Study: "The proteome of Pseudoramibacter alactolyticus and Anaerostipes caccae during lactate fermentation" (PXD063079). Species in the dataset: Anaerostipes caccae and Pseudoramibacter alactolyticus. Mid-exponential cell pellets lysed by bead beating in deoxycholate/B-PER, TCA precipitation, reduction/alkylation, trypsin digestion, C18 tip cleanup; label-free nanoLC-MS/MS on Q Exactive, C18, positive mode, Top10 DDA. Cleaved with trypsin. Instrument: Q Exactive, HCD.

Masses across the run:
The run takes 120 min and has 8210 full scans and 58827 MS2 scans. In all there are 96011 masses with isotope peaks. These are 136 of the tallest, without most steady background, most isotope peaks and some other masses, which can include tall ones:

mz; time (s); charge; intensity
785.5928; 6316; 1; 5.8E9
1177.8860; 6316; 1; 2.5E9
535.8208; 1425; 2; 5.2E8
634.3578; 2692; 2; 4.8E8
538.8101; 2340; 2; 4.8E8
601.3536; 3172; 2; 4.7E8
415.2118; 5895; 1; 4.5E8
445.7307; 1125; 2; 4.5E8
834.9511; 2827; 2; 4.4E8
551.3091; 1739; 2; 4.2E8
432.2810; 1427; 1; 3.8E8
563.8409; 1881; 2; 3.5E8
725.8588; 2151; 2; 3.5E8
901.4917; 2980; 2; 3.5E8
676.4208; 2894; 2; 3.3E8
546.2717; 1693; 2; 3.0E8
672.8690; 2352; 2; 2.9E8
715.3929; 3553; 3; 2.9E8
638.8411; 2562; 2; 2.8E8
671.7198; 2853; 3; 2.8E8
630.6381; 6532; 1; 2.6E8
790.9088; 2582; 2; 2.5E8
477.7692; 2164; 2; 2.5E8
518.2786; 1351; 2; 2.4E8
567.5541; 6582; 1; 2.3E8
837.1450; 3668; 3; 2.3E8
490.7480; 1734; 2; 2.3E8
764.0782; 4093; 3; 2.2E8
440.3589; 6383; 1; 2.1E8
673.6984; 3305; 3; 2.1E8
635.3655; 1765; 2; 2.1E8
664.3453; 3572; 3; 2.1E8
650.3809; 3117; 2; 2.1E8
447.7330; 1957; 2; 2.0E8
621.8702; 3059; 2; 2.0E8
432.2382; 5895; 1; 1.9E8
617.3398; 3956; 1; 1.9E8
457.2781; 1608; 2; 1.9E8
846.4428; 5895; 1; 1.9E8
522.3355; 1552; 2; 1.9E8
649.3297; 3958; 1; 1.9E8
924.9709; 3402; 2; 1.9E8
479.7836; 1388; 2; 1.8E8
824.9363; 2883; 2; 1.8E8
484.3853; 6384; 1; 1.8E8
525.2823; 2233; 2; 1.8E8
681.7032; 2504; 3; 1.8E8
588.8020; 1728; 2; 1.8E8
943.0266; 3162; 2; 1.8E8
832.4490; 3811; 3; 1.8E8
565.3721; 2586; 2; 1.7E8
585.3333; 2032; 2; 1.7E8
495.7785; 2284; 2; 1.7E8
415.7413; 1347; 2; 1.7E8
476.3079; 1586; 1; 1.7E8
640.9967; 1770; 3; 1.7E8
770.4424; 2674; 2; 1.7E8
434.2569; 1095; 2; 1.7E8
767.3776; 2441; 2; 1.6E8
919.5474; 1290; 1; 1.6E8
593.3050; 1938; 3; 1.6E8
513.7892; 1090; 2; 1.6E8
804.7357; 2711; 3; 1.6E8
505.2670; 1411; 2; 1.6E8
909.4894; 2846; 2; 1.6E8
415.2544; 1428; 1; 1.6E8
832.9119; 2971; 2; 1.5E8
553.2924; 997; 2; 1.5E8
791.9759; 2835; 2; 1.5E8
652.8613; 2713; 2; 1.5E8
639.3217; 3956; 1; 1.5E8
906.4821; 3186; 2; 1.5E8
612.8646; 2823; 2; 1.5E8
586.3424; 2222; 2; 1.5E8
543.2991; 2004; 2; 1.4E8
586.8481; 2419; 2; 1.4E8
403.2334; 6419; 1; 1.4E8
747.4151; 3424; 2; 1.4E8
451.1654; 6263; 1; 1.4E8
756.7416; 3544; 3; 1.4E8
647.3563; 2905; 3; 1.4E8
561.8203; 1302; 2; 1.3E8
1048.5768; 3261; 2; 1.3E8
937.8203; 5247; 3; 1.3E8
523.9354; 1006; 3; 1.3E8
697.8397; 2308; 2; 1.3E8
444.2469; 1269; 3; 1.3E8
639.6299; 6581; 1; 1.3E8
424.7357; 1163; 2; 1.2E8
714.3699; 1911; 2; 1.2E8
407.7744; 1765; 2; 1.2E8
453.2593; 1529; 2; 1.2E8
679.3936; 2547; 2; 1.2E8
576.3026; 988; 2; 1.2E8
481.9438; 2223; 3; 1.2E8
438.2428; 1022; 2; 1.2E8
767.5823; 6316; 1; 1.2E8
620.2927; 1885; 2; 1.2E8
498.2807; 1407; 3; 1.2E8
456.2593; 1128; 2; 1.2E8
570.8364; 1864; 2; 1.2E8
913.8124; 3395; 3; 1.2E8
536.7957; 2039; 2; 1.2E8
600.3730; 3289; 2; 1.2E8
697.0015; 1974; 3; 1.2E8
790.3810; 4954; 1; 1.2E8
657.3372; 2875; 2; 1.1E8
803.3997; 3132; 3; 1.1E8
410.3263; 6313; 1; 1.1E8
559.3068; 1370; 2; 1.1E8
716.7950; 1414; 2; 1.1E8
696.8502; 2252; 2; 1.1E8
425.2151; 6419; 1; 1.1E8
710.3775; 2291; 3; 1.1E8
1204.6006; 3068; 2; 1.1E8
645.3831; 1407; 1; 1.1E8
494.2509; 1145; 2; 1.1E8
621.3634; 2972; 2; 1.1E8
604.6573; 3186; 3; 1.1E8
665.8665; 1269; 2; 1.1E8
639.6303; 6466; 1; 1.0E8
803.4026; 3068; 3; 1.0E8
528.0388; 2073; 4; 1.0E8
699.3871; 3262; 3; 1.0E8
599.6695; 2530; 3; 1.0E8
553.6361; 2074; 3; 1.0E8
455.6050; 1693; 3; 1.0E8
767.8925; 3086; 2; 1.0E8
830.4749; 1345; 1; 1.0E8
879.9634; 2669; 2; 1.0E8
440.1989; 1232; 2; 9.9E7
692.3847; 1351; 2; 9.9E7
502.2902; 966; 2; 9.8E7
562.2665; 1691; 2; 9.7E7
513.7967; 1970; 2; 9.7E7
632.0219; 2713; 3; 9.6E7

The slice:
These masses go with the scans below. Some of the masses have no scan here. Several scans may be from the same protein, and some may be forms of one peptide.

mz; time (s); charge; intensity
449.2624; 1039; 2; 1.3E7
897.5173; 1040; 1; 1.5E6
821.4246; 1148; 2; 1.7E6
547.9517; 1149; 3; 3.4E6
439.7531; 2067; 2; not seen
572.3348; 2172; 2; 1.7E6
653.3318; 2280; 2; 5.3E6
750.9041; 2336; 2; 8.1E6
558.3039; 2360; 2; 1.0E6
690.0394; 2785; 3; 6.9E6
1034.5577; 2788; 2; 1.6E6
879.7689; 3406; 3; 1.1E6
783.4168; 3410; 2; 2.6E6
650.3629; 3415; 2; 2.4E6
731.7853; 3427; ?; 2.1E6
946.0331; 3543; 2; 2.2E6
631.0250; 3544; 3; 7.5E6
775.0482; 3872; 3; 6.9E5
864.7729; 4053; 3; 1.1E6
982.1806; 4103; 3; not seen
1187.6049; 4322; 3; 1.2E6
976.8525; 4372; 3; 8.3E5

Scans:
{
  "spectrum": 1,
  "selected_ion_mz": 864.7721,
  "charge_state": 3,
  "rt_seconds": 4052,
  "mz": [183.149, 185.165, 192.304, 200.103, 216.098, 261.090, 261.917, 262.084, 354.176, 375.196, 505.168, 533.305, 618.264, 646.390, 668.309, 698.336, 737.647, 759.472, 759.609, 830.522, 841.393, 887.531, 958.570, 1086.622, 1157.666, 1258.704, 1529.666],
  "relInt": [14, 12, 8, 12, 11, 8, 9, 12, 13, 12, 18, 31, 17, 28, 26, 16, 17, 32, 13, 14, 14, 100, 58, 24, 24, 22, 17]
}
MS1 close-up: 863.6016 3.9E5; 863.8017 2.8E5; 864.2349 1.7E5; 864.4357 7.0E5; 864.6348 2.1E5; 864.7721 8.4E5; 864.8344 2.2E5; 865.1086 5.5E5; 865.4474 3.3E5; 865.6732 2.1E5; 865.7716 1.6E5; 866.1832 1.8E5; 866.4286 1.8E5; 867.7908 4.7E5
Proposed peptide: NM[Oxidation]NEITVN[Deamidated]GTEITAQAGALLSSIAR as its M+1 isotope
How sure: fairly confident, 90%
Ion assignments:
- 200.103: int. AQ
- 262.084: b2+
- 505.168: b4+
- 533.305: y5+
- 618.264: b5+
- 646.390: y6+
- 759.472: y7+
- 830.522: y8+
- 887.531: y9+
- 958.570: y10+
- 1086.622: y11+
- 1157.666: y12+
- 1258.704: y13+

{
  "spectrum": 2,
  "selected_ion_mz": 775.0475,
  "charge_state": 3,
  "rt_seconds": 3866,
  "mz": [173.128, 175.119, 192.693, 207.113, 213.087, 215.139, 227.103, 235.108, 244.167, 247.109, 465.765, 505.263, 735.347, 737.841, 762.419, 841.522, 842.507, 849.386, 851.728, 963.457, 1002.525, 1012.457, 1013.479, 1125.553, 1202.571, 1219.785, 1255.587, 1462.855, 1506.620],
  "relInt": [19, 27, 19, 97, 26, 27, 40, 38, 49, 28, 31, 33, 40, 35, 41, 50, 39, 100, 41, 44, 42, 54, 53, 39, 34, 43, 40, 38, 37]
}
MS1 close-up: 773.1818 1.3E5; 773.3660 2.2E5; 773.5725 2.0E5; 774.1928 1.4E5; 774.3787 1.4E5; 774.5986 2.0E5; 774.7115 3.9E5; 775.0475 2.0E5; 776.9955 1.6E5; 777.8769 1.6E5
Proposed peptide: SFGTLIEAETFLYNTEEQTK as its M+2 isotope
How sure: fairly confident, 90%
Ion assignments:
- 207.113: a2+
- 235.108: b2+
- 505.263: y4+
- 735.347: y6+
- 849.386: y7+
- 1012.457: y8+
- 1125.553: y9+
- 1255.587: y10-NH3+

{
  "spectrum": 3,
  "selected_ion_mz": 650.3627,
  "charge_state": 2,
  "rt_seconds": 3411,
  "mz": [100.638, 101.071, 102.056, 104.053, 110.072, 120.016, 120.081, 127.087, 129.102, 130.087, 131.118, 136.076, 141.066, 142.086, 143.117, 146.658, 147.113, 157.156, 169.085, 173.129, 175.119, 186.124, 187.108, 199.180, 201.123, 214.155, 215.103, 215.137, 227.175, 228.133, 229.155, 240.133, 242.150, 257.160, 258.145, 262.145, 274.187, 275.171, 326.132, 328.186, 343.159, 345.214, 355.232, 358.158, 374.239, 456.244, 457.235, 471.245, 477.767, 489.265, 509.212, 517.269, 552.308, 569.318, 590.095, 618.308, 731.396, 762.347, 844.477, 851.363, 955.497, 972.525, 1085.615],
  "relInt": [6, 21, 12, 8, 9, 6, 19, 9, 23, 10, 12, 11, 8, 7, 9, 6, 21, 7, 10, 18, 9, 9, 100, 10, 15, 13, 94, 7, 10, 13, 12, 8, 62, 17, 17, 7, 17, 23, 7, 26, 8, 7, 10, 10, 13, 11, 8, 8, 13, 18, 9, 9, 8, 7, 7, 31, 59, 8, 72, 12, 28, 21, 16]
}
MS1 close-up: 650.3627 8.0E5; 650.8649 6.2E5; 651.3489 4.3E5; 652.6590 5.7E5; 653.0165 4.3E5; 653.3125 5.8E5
Proposed peptide: DVLQLIEDVQK
How sure: confident, 99%
Ion assignments:
- 101.071: imm. Q
- 102.056: imm. E
- 129.102: y1-H2O+
- 130.087: y1-NH3+
- 147.113: y1+
- 187.108: a2+
- 199.180: int. LI-CO
- 214.155: int. LQ-CO
- 215.103: b2+
- 227.175: int. LI
- 228.133: int. VQ
- 242.150: int. LQ
- 257.160: y2-H2O+
- 258.145: y2-NH3+
- 275.171: y2+
- 328.186: b3+
- 343.159: int. DVQ
- 355.232: int. LQL
- 358.158: int. IED
- 374.239: y3+
- 456.244: b4+
- 471.245: int. LIED
- 477.767: y8-H2O++
- 489.265: y4+
- 552.308: b5-NH3+
- 618.308: y5+
- 731.396: y6+
- 844.477: y7+
- 955.497: y8-NH3+
- 972.525: y8+
- 1085.615: y9+

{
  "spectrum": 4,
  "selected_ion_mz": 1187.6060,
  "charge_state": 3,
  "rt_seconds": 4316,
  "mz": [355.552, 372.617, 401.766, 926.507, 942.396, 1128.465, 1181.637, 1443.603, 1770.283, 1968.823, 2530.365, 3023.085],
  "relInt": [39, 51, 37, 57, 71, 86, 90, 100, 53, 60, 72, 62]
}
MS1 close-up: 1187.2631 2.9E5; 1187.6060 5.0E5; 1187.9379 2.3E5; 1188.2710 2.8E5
Proposed peptide: EDGKPSEILLVSPILIGQNISEVADGETM[Oxidation]GFER as its M+1 isotope
How sure: tentative, 60%
Not ruled out: something unlisted - tentative, 40%
Ion assignments:
- 942.396: y8+
- 1128.465: y10+
- 1181.637: b11+
- 1443.603: y13+

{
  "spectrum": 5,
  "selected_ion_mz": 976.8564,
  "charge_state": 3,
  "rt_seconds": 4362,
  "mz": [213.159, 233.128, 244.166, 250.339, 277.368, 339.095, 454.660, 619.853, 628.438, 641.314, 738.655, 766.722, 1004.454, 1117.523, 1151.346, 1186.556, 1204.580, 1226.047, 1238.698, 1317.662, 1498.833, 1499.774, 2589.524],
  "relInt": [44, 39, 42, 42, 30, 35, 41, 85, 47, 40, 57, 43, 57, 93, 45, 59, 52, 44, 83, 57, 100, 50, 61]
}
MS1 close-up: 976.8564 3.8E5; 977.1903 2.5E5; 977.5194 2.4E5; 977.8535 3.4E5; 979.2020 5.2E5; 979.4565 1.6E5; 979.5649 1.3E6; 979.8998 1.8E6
Proposed peptide: VITPPETTM[Oxidation]SMIIPYPTLEEAIAAVPK
How sure: doubtful, 35%
Not ruled out: VITPPETTMSM[Oxidation]IIPYPTLEEAIAAVPK - doubtful, 25%; something unlisted - tentative, 40%
Ion assignments under the best match:
- 213.159: b2+
- 244.166: y2+
- 619.853: y12++
- 641.314: int. PTLEEA
- 1186.556: b11-H2O+
- 1204.580: b11+
- 1238.698: y12+
- 1317.662: b12+
- 1498.833: y14+

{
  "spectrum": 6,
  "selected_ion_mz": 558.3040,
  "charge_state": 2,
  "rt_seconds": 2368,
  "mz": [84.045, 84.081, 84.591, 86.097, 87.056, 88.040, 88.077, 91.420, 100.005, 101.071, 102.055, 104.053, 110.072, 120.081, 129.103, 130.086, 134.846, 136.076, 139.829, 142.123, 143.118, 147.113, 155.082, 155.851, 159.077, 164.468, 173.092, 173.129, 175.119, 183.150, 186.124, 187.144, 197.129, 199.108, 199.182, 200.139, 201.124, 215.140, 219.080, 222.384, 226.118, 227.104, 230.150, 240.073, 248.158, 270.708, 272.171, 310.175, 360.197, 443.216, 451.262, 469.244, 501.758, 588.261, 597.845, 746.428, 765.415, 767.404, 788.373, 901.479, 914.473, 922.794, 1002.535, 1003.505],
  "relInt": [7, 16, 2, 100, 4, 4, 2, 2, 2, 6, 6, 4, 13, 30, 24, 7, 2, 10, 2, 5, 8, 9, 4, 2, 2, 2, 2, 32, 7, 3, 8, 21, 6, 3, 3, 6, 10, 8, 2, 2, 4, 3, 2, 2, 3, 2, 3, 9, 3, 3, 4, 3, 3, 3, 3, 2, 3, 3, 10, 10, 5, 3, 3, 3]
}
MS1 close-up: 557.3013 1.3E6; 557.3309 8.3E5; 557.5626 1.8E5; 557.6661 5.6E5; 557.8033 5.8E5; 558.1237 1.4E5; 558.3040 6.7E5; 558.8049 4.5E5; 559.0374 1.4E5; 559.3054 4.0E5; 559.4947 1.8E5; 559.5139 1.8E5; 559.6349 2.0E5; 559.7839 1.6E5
Proposed peptide: LTLSLYDYK
How sure: confident, 99%
Ion assignments:
- 84.081: imm. K-NH3
- 86.097: imm. L/I
- 88.040: imm. D
- 129.103: y1-H2O+
- 130.086: y1-NH3+
- 136.076: imm. Y
- 147.113: y1+
- 173.129: int. LS-CO
- 187.144: a2+
- 197.129: b2-H2O+
- 201.124: int. LS
- 215.140: b2+
- 310.175: y2+
- 501.758: y8++
- 588.261: y4+
- 788.373: y6+
- 901.479: y7+

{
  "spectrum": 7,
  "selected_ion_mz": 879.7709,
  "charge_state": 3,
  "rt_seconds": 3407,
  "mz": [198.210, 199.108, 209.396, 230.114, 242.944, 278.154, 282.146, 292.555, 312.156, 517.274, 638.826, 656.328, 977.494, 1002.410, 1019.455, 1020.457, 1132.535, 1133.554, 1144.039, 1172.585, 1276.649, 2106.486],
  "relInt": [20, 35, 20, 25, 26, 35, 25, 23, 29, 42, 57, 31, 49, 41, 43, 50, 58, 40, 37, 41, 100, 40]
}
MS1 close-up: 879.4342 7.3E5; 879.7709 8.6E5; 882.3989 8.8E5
Proposed peptide: IYGENMPDVLVEPTTTEEVAAVMK as its M+1 isotope
How sure: tentative, 60%
Not ruled out: something unlisted - tentative, 40%
Ion assignments:
- 199.108: int. PT
- 278.154: y2+
- 312.156: int. PDV
- 638.826: y12++
- 977.494: y9+
- 1019.455: b9+
- 1020.457: b9+ isotope
- 1132.535: b10+
- 1276.649: y12+

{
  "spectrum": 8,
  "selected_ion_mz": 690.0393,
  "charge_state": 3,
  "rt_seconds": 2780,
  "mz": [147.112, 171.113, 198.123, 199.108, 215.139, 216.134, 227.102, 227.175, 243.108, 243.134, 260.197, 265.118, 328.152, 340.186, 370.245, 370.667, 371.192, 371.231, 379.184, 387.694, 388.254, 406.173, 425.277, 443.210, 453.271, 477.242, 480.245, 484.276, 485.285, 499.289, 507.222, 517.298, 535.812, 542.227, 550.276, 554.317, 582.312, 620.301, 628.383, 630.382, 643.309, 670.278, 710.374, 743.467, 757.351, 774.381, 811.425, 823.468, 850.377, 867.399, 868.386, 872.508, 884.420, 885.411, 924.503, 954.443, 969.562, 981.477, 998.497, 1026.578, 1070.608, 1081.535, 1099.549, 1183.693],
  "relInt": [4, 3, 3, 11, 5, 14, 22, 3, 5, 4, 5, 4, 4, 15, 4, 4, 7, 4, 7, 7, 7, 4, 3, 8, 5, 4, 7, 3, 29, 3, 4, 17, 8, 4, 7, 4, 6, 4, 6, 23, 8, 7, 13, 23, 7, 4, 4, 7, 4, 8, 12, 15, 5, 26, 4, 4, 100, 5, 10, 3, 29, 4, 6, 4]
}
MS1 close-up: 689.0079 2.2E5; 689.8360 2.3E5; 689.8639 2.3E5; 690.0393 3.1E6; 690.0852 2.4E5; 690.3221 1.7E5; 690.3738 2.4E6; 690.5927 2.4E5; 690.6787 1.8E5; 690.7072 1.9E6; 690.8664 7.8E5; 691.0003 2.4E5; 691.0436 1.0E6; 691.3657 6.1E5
Proposed peptide: SKYTYNQITPEIIEQLK
How sure: confident, 99%
Ion assignments:
- 147.112: y1+
- 198.123: b2-H2O+
- 199.108: b2-NH3+
- 215.139: int. IT
- 216.134: b2+
- 227.102: int. PE
- 227.175: int. II
- 243.108: int. NQ
- 243.134: int. EI
- 260.197: y2+
- 265.118: int. YT
- 328.152: int. TPE
- 340.186: int. PEI
- 370.245: y3-H2O+
- 370.667: b6-NH3++
- 371.192: int. IEQ
- 371.231: y3-NH3+
- 379.184: b6++
- 388.254: y3+
- 406.173: int. YNQ
- 443.210: b7++
- 453.271: int. PEII
- 480.245: b4+
- 484.276: int. IIEQ
- 485.285: y8++
- 499.289: y4-H2O+
- 507.222: int. TYNQ
- 517.298: y4+
- 535.812: y9++
- 542.227: int. YTYN
- 550.276: b9++
- 582.312: int. PEIIE
- 630.382: y5+
- 643.309: b5+
- 710.374: int. PEIIEQ
- 743.467: y6+
- 757.351: b6+
- 867.399: b7-H2O+
- 868.386: b7-NH3+
- 872.508: y7+
- 885.411: b7+
- 969.562: y8+
- 981.477: b8-NH3+
- 998.497: b8+
- 1070.608: y9+
- 1081.535: b9-H2O+
- 1099.549: b9+
- 1183.693: y10+

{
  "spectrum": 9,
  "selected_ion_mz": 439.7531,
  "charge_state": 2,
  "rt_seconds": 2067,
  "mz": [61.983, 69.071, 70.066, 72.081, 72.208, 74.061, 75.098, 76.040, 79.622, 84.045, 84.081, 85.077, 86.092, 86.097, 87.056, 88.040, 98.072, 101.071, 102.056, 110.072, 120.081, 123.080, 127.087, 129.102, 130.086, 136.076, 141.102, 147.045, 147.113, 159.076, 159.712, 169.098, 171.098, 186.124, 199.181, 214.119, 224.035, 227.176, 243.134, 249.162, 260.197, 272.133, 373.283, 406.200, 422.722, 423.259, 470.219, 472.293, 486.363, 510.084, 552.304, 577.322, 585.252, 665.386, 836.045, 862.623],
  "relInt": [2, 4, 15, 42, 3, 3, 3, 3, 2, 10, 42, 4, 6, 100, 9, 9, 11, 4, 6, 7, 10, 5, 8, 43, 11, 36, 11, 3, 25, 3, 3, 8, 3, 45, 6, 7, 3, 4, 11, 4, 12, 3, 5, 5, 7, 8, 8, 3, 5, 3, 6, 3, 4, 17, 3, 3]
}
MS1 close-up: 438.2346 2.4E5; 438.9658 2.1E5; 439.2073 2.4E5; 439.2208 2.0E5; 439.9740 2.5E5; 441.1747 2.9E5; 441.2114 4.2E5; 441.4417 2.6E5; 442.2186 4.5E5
Proposed peptide: NVLEYLK
How sure: confident, 99%
Ion assignments:
- 72.081: imm. V
- 84.045: imm. E-H2O
- 84.081: imm. K-NH3
- 86.097: imm. L/I
- 87.056: a1+
- 102.056: imm. E
- 129.102: y1-H2O+
- 130.086: y1-NH3+
- 136.076: imm. Y
- 147.113: y1+
- 186.124: a2+
- 214.119: b2+
- 243.134: int. LE
- 260.197: y2+
- 406.200: int. LEY
- 423.259: y3+
- 552.304: y4+
- 665.386: y5+

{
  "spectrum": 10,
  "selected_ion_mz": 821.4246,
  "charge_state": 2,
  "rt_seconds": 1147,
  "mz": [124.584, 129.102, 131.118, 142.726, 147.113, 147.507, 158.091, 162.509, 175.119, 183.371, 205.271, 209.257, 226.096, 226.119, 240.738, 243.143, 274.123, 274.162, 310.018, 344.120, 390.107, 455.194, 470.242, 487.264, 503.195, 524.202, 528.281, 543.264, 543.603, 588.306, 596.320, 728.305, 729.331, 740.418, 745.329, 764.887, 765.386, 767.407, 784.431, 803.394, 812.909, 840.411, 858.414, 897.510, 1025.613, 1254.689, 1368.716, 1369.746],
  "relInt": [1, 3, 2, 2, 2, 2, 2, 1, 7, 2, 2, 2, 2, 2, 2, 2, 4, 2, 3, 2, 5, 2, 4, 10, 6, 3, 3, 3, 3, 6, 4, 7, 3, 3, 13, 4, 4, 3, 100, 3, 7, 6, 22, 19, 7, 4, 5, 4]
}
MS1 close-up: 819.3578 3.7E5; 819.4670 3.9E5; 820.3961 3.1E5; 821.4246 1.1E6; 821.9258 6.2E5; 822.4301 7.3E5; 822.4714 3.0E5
Proposed peptide: IC[Carbamidomethyl]NDNKIPVTPSGAR
How sure: confident, 99%
Ion assignments:
- 158.091: y1-NH3+
- 175.119: y1+
- 243.143: int. NK
- 274.123: b2+
- 344.120: int. NDN
- 390.107: int. C[Carbamidomethyl]ND
- 470.242: y5-NH3+
- 487.264: y5+
- 503.195: b4+
- 588.306: y6+
- 728.305: b6-NH3+
- 745.329: b6+
- 764.887: y14++
- 765.386: y14++ isotope
- 767.407: y8-NH3+
- 784.431: y8+
- 812.909: p-NH3++
- 840.411: b7-H2O+
- 858.414: b7+
- 897.510: y9+
- 1025.613: y10+
- 1254.689: y12+
- 1368.716: y13+

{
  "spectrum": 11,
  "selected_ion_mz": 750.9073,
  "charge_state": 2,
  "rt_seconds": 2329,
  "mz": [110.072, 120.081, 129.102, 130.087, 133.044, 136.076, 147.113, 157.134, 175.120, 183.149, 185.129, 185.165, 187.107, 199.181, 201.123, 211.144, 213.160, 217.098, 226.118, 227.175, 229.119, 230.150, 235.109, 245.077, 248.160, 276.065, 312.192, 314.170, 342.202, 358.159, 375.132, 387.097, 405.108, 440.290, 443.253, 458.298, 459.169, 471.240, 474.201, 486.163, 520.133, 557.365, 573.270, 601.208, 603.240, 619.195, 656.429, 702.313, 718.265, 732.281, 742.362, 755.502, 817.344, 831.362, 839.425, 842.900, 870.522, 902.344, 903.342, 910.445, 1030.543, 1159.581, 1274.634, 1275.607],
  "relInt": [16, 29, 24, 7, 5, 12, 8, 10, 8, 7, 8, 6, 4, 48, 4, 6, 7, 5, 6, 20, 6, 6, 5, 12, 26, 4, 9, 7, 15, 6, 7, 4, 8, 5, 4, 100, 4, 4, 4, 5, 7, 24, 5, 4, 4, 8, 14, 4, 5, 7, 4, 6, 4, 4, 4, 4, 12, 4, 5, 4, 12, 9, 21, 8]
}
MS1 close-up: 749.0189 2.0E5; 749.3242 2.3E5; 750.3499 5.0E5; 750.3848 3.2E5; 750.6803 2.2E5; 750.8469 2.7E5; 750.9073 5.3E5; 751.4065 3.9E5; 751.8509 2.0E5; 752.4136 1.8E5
Proposed peptide: LLDEC[Carbamidomethyl]DVVVPITK
How sure: confident, 99%
Ion assignments:
- 129.102: y1-H2O+
- 130.087: y1-NH3+
- 133.044: imm. C(cam)
- 147.113: y1+
- 183.149: int. PI-CO
- 199.181: a2+
- 201.123: int. LD-CO
- 211.144: int. PI
- 227.175: b2+
- 229.119: int. LD
- 230.150: y2-H2O+
- 245.077: int. DE
- 248.160: y2+
- 276.065: int. C[Carbamidomethyl]D
- 312.192: int. PIT
- 314.170: int. DVV
- 342.202: b3+
- 358.159: int. LDE
- 375.132: int. C[Carbamidomethyl]DV
- 387.097: int. DEC[Carbamidomethyl]-H2O
- 405.108: int. DEC[Carbamidomethyl]
- 440.290: y4-H2O+
- 443.253: a4+
- 458.298: y4+
- 471.240: b4+
- 474.201: int. C[Carbamidomethyl]DVV
- 520.133: int. DEC[Carbamidomethyl]D
- 557.365: y5+
- 656.429: y6+
- 755.502: y7+
- 870.522: y8+
- 1030.543: y9+
- 1274.634: y11+

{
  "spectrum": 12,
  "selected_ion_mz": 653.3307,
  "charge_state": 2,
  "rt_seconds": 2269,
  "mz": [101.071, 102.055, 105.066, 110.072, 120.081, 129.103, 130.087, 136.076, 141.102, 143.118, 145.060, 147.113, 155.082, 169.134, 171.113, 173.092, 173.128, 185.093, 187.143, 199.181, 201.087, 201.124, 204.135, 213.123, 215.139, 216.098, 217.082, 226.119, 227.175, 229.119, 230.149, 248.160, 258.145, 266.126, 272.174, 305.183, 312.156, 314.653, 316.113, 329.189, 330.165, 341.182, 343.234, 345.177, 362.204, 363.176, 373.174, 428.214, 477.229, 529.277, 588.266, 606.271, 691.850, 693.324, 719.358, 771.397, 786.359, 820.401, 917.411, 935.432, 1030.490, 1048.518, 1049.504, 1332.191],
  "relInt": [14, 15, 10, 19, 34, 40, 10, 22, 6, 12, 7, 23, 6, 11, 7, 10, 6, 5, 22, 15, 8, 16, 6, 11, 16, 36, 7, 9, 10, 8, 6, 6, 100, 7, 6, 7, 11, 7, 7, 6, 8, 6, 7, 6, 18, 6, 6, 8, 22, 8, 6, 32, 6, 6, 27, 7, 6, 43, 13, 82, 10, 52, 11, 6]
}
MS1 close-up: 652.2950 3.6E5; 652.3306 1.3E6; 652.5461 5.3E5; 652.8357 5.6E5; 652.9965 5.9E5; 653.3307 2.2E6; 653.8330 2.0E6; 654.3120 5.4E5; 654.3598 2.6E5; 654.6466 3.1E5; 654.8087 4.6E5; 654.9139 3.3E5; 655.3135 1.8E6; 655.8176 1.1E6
Proposed peptide: SGLLDTIEDNTK
How sure: confident, 99%
Ion assignments:
- 102.055: imm. E
- 129.103: y1-H2O+
- 130.087: y1-NH3+
- 143.118: int. GL-CO
- 145.060: b2+
- 147.113: y1+
- 171.113: int. GL
- 187.143: int. TI-CO
- 199.181: int. LL-CO
- 201.124: int. LD-CO
- 215.139: int. TI
- 216.098: int. NT
- 217.082: int. DT
- 227.175: int. LL
- 229.119: int. LD
- 230.149: a3+
- 248.160: y2+
- 258.145: b3+
- 312.156: int. LDT-H2O
- 330.165: int. LDT
- 345.177: y3-NH3+
- 362.204: y3+
- 477.229: y4+
- 588.266: y5-H2O+
- 606.271: y5+
- 719.358: y6+
- 820.401: y7+
- 935.432: y8+
- 1048.518: y9+

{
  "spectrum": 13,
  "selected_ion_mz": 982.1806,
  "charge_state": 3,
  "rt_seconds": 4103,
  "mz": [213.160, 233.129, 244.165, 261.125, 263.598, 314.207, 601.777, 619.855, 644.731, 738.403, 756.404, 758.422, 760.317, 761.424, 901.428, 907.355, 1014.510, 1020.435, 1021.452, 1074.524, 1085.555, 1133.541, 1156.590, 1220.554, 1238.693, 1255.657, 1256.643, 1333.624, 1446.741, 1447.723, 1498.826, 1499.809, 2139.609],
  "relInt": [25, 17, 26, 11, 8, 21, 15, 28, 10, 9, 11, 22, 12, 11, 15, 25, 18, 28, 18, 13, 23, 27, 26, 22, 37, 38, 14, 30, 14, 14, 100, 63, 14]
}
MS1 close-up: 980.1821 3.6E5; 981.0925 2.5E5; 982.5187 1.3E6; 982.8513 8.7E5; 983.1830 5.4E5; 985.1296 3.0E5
Proposed peptide: VITPPETTM[Oxidation]SM[Oxidation]IIPYPTLEEAIAAVPK
How sure: fairly confident, 90%
Ion assignments:
- 213.160: b2+
- 233.129: int. M[Oxidation]I-CO
- 244.165: y2+
- 261.125: int. M[Oxidation]I
- 314.207: b3+
- 619.855: y12++
- 738.403: b7+
- 1220.554: b11+
- 1238.693: y12+
- 1333.624: b12+
- 1446.741: b13+
- 1498.826: y14+

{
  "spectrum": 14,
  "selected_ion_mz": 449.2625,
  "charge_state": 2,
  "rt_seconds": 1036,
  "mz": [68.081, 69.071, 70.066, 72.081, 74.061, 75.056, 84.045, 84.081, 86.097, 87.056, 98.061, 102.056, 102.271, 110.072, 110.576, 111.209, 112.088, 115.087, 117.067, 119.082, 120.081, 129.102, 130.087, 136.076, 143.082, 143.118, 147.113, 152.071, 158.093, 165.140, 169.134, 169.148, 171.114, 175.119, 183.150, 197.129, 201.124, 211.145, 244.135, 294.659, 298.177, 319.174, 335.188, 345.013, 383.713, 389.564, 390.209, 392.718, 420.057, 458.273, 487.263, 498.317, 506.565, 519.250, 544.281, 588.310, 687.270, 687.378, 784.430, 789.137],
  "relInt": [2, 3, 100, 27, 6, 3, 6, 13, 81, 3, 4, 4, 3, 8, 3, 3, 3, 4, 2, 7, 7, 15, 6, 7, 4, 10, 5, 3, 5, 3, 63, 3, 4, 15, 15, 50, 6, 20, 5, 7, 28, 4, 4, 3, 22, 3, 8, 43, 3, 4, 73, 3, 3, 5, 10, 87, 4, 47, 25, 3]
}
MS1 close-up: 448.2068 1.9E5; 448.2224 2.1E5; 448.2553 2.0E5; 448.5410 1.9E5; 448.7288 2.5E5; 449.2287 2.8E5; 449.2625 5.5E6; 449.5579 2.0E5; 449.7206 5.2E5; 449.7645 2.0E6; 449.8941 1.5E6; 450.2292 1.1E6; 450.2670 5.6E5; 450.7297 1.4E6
Compared with scan 10, the neutral mass is about 744.32 Da lighter. Recurring here: that scan's y1+, y5+, y6+ and y8+. Moved by the same mass, divided by the ion's charge: that scan's y14++ to 392.718 (y8++ here).
Proposed peptide: IPVTPSGAR
How sure: confident, 99%
Ion assignments:
- 70.066: imm. P
- 72.081: imm. V
- 74.061: imm. T
- 86.097: imm. L/I
- 112.088: imm. R-NH3
- 158.093: y1-NH3+
- 169.134: int. PV-CO
- 175.119: y1+
- 183.150: a2+
- 197.129: int. PV
- 201.124: int. VT
- 211.145: b2+
- 244.135: y5++
- 294.659: y6++
- 298.177: int. PVT
- 335.188: y7-H2O++
- 383.713: y8-H2O++
- 390.209: y4+
- 392.718: y8++
- 487.263: y5+
- 588.310: y6+
- 687.378: y7+
- 784.430: y8+

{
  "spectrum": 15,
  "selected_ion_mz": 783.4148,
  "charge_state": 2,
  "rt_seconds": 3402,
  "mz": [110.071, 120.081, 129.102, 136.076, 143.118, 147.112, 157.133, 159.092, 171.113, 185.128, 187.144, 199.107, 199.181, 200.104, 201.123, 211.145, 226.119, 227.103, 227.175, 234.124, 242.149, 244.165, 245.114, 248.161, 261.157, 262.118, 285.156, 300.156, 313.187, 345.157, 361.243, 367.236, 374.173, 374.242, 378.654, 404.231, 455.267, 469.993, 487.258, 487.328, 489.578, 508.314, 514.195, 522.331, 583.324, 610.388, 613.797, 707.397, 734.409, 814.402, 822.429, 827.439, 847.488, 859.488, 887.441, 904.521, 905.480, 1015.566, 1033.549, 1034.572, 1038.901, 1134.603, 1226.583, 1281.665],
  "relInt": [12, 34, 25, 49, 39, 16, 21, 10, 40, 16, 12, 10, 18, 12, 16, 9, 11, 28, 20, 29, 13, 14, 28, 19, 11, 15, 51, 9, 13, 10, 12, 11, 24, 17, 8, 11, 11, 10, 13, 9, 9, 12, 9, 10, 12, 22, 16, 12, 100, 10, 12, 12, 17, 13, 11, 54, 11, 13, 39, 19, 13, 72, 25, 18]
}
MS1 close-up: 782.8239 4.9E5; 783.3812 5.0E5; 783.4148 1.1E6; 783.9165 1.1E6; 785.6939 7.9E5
Proposed peptide: GINFTEGLPEFLTK
How sure: confident, 99%
Ion assignments:
- 120.081: imm. F
- 129.102: y1-H2O+
- 143.118: a2+
- 147.112: y1+
- 171.113: b2+
- 199.107: int. PE-CO
- 211.145: int. LP
- 227.103: int. PE
- 234.124: int. NF-CO
- 248.161: y2+
- 261.157: int. FL
- 262.118: int. NF
- 285.156: b3+
- 300.156: int. EGL
- 361.243: y3+
- 374.173: int. PEF
- 487.258: int. LPEF
- 508.314: y4+
- 734.409: y6+
- 814.402: b8-H2O+
- 847.488: y7+
- 904.521: y8+
- 1033.549: y9+
- 1134.603: y10+
- 1281.665: y11+

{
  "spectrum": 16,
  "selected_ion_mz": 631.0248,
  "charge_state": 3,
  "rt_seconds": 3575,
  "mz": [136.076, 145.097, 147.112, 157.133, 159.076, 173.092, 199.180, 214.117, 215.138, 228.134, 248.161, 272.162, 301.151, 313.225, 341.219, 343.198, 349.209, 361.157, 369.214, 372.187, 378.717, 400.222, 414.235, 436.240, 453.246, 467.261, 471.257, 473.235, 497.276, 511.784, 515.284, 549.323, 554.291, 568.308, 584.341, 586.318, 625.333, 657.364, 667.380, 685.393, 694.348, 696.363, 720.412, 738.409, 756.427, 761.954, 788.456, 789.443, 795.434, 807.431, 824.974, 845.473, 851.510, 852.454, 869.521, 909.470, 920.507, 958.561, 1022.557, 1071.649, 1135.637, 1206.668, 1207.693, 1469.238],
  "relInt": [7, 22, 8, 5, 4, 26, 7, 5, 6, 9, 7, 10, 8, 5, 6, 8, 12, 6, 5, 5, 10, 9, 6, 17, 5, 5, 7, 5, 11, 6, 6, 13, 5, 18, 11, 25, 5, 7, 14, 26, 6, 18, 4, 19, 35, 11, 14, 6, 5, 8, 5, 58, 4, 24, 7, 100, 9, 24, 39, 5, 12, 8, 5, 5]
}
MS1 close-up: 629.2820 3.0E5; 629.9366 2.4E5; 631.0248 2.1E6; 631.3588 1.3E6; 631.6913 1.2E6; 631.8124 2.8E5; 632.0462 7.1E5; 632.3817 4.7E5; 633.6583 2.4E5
Proposed peptide: TALTGAAVAILGGVM[Oxidation]LSTTK
How sure: confident, 99%
Ion assignments:
- 145.097: a2+
- 147.112: y1+
- 159.076: int. TG
- 173.092: b2+
- 214.117: int. GGV
- 215.138: int. LT
- 228.134: int. LGG
- 248.161: y2+
- 272.162: int. LTG
- 301.151: int. TGAA
- 341.219: int. ILGG
- 343.198: int. ALTG
- 349.209: y3+
- 361.157: int. GGVM[Oxidation]
- 369.214: b4-H2O+
- 436.240: y4+
- 497.276: b6-H2O+
- 511.784: y10++
- 515.284: b6+
- 549.323: y5+
- 568.308: b7-H2O+
- 586.318: b7+
- 667.380: b8-H2O+
- 685.393: b8+
- 696.363: y6+
- 738.409: b9-H2O+
- 756.427: b9+
- 788.456: y8-CH4SO+
- 795.434: y7+
- 845.473: y9-CH4SO+
- 851.510: b10-H2O+
- 852.454: y8+
- 869.521: b10+
- 909.470: y9+
- 958.561: y10-CH4SO+
- 1022.557: y10+
- 1071.649: y11-CH4SO+
- 1135.637: y11+
- 1206.668: y12+

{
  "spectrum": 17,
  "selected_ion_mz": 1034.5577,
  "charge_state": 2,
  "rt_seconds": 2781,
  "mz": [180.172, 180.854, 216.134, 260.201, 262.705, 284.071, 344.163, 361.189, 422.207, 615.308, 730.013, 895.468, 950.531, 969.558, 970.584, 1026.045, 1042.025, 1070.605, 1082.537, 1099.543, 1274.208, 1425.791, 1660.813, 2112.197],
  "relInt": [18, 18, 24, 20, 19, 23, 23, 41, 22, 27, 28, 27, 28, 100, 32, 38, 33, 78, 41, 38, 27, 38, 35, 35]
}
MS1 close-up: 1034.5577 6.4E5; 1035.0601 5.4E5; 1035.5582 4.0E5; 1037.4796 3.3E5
The same neutral mass as scan 8, at another charge and at about the same time. Shared peaks include scan 8's b2+, b9+, y2+, y8+ and y9+.
Proposed peptide: SKYTYNQITPEIIEQLK
How sure: fairly confident, 90%
Ion assignments:
- 216.134: b2+
- 260.201: y2+
- 361.189: b3-H2O+
- 969.558: y8+
- 1026.045: p-NH3++
- 1070.605: y9+
- 1099.543: b9+
- 1425.791: y12+

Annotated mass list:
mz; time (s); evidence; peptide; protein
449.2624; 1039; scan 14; IPVTPSGAR; Putative glycolate oxidase, subunit GlcD (E6MHP5)
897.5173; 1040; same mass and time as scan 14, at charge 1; IPVTPSGAR; Putative glycolate oxidase, subunit GlcD (E6MHP5)
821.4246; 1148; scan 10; IC[Carbamidomethyl]NDNKIPVTPSGAR; Putative glycolate oxidase, subunit GlcD (E6MHP5)
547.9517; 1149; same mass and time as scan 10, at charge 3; IC[Carbamidomethyl]NDNKIPVTPSGAR; Putative glycolate oxidase, subunit GlcD (E6MHP5)
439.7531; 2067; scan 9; NVLEYLK; rnhA
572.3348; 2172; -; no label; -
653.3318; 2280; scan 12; SGLLDTIEDNTK; Putative glycolate oxidase, subunit GlcD (E6MHP5)
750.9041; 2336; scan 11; LLDEC[Carbamidomethyl]DVVVPITK; Putative glycolate oxidase, subunit GlcD (E6MHP5)
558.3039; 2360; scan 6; LTLSLYDYK; rnhA
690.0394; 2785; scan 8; SKYTYNQITPEIIEQLK; Putative glycolate oxidase, subunit GlcD (E6MHP5)
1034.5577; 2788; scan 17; SKYTYNQITPEIIEQLK; Putative glycolate oxidase, subunit GlcD (E6MHP5)
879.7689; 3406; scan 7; IYGENMPDVLVEPTTTEEVAAVMK as its M+1 isotope (uncertain); Putative glycolate oxidase, subunit GlcD (E6MHP5), if the peptide is right
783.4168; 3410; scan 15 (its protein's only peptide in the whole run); GINFTEGLPEFLTK; HAD hydrolase, family IA, variant 3 (B0MCR8) (rests on one peptide)
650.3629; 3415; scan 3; DVLQLIEDVQK; murB
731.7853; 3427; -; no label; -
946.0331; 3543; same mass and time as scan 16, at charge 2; TALTGAAVAILGGVM[Oxidation]LSTTK; Putative glycolate oxidase, subunit GlcD (E6MHP5)
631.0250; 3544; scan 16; TALTGAAVAILGGVM[Oxidation]LSTTK; Putative glycolate oxidase, subunit GlcD (E6MHP5)
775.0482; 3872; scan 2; SFGTLIEAETFLYNTEEQTK as its M+2 isotope; rnhA
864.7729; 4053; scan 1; NM[Oxidation]NEITVN[Deamidated]GTEITAQAGALLSSIAR as its M+1 isotope; murB
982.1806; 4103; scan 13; VITPPETTM[Oxidation]SM[Oxidation]IIPYPTLEEAIAAVPK; Putative glycolate oxidase, subunit GlcD (E6MHP5)
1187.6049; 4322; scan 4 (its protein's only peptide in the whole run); EDGKPSEILLVSPILIGQNISEVADGETM[Oxidation]GFER as its M+1 isotope (uncertain); GDSL-like protein (B0M9L2), if the peptide is right (rests on one peptide)
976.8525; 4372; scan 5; VITPPETTM[Oxidation]SMIIPYPTLEEAIAAVPK (only a guess); Putative glycolate oxidase, subunit GlcD (E6MHP5), if the peptide is right

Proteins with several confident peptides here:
- Scans 1 and 3: 2 peptides of UDP-N-acetylenolpyruvoylglucosamine reductase (murB, B0MAQ9, Anaerostipes caccae). These scans cover residues 87-111 and 272-282 of its 302 residues.
- Scans 2, 6 and 9: 3 peptides of Ribonuclease H (rnhA, B0MJK6, Anaerostipes caccae). These scans cover residues 38-57, 326-332 and 360-368 of its 577 residues.
- Scans 8, 10, 11, 12, 13, 14, 16 and 17: 7 peptides of Putative glycolate oxidase, subunit GlcD (HMP0721_1530, E6MHP5, Pseudoramibacter alactolyticus). These scans cover residues 2-18, 66-100, 219-245 and 337-361 of its 478 residues. Scans 5 and 7 may belong here too.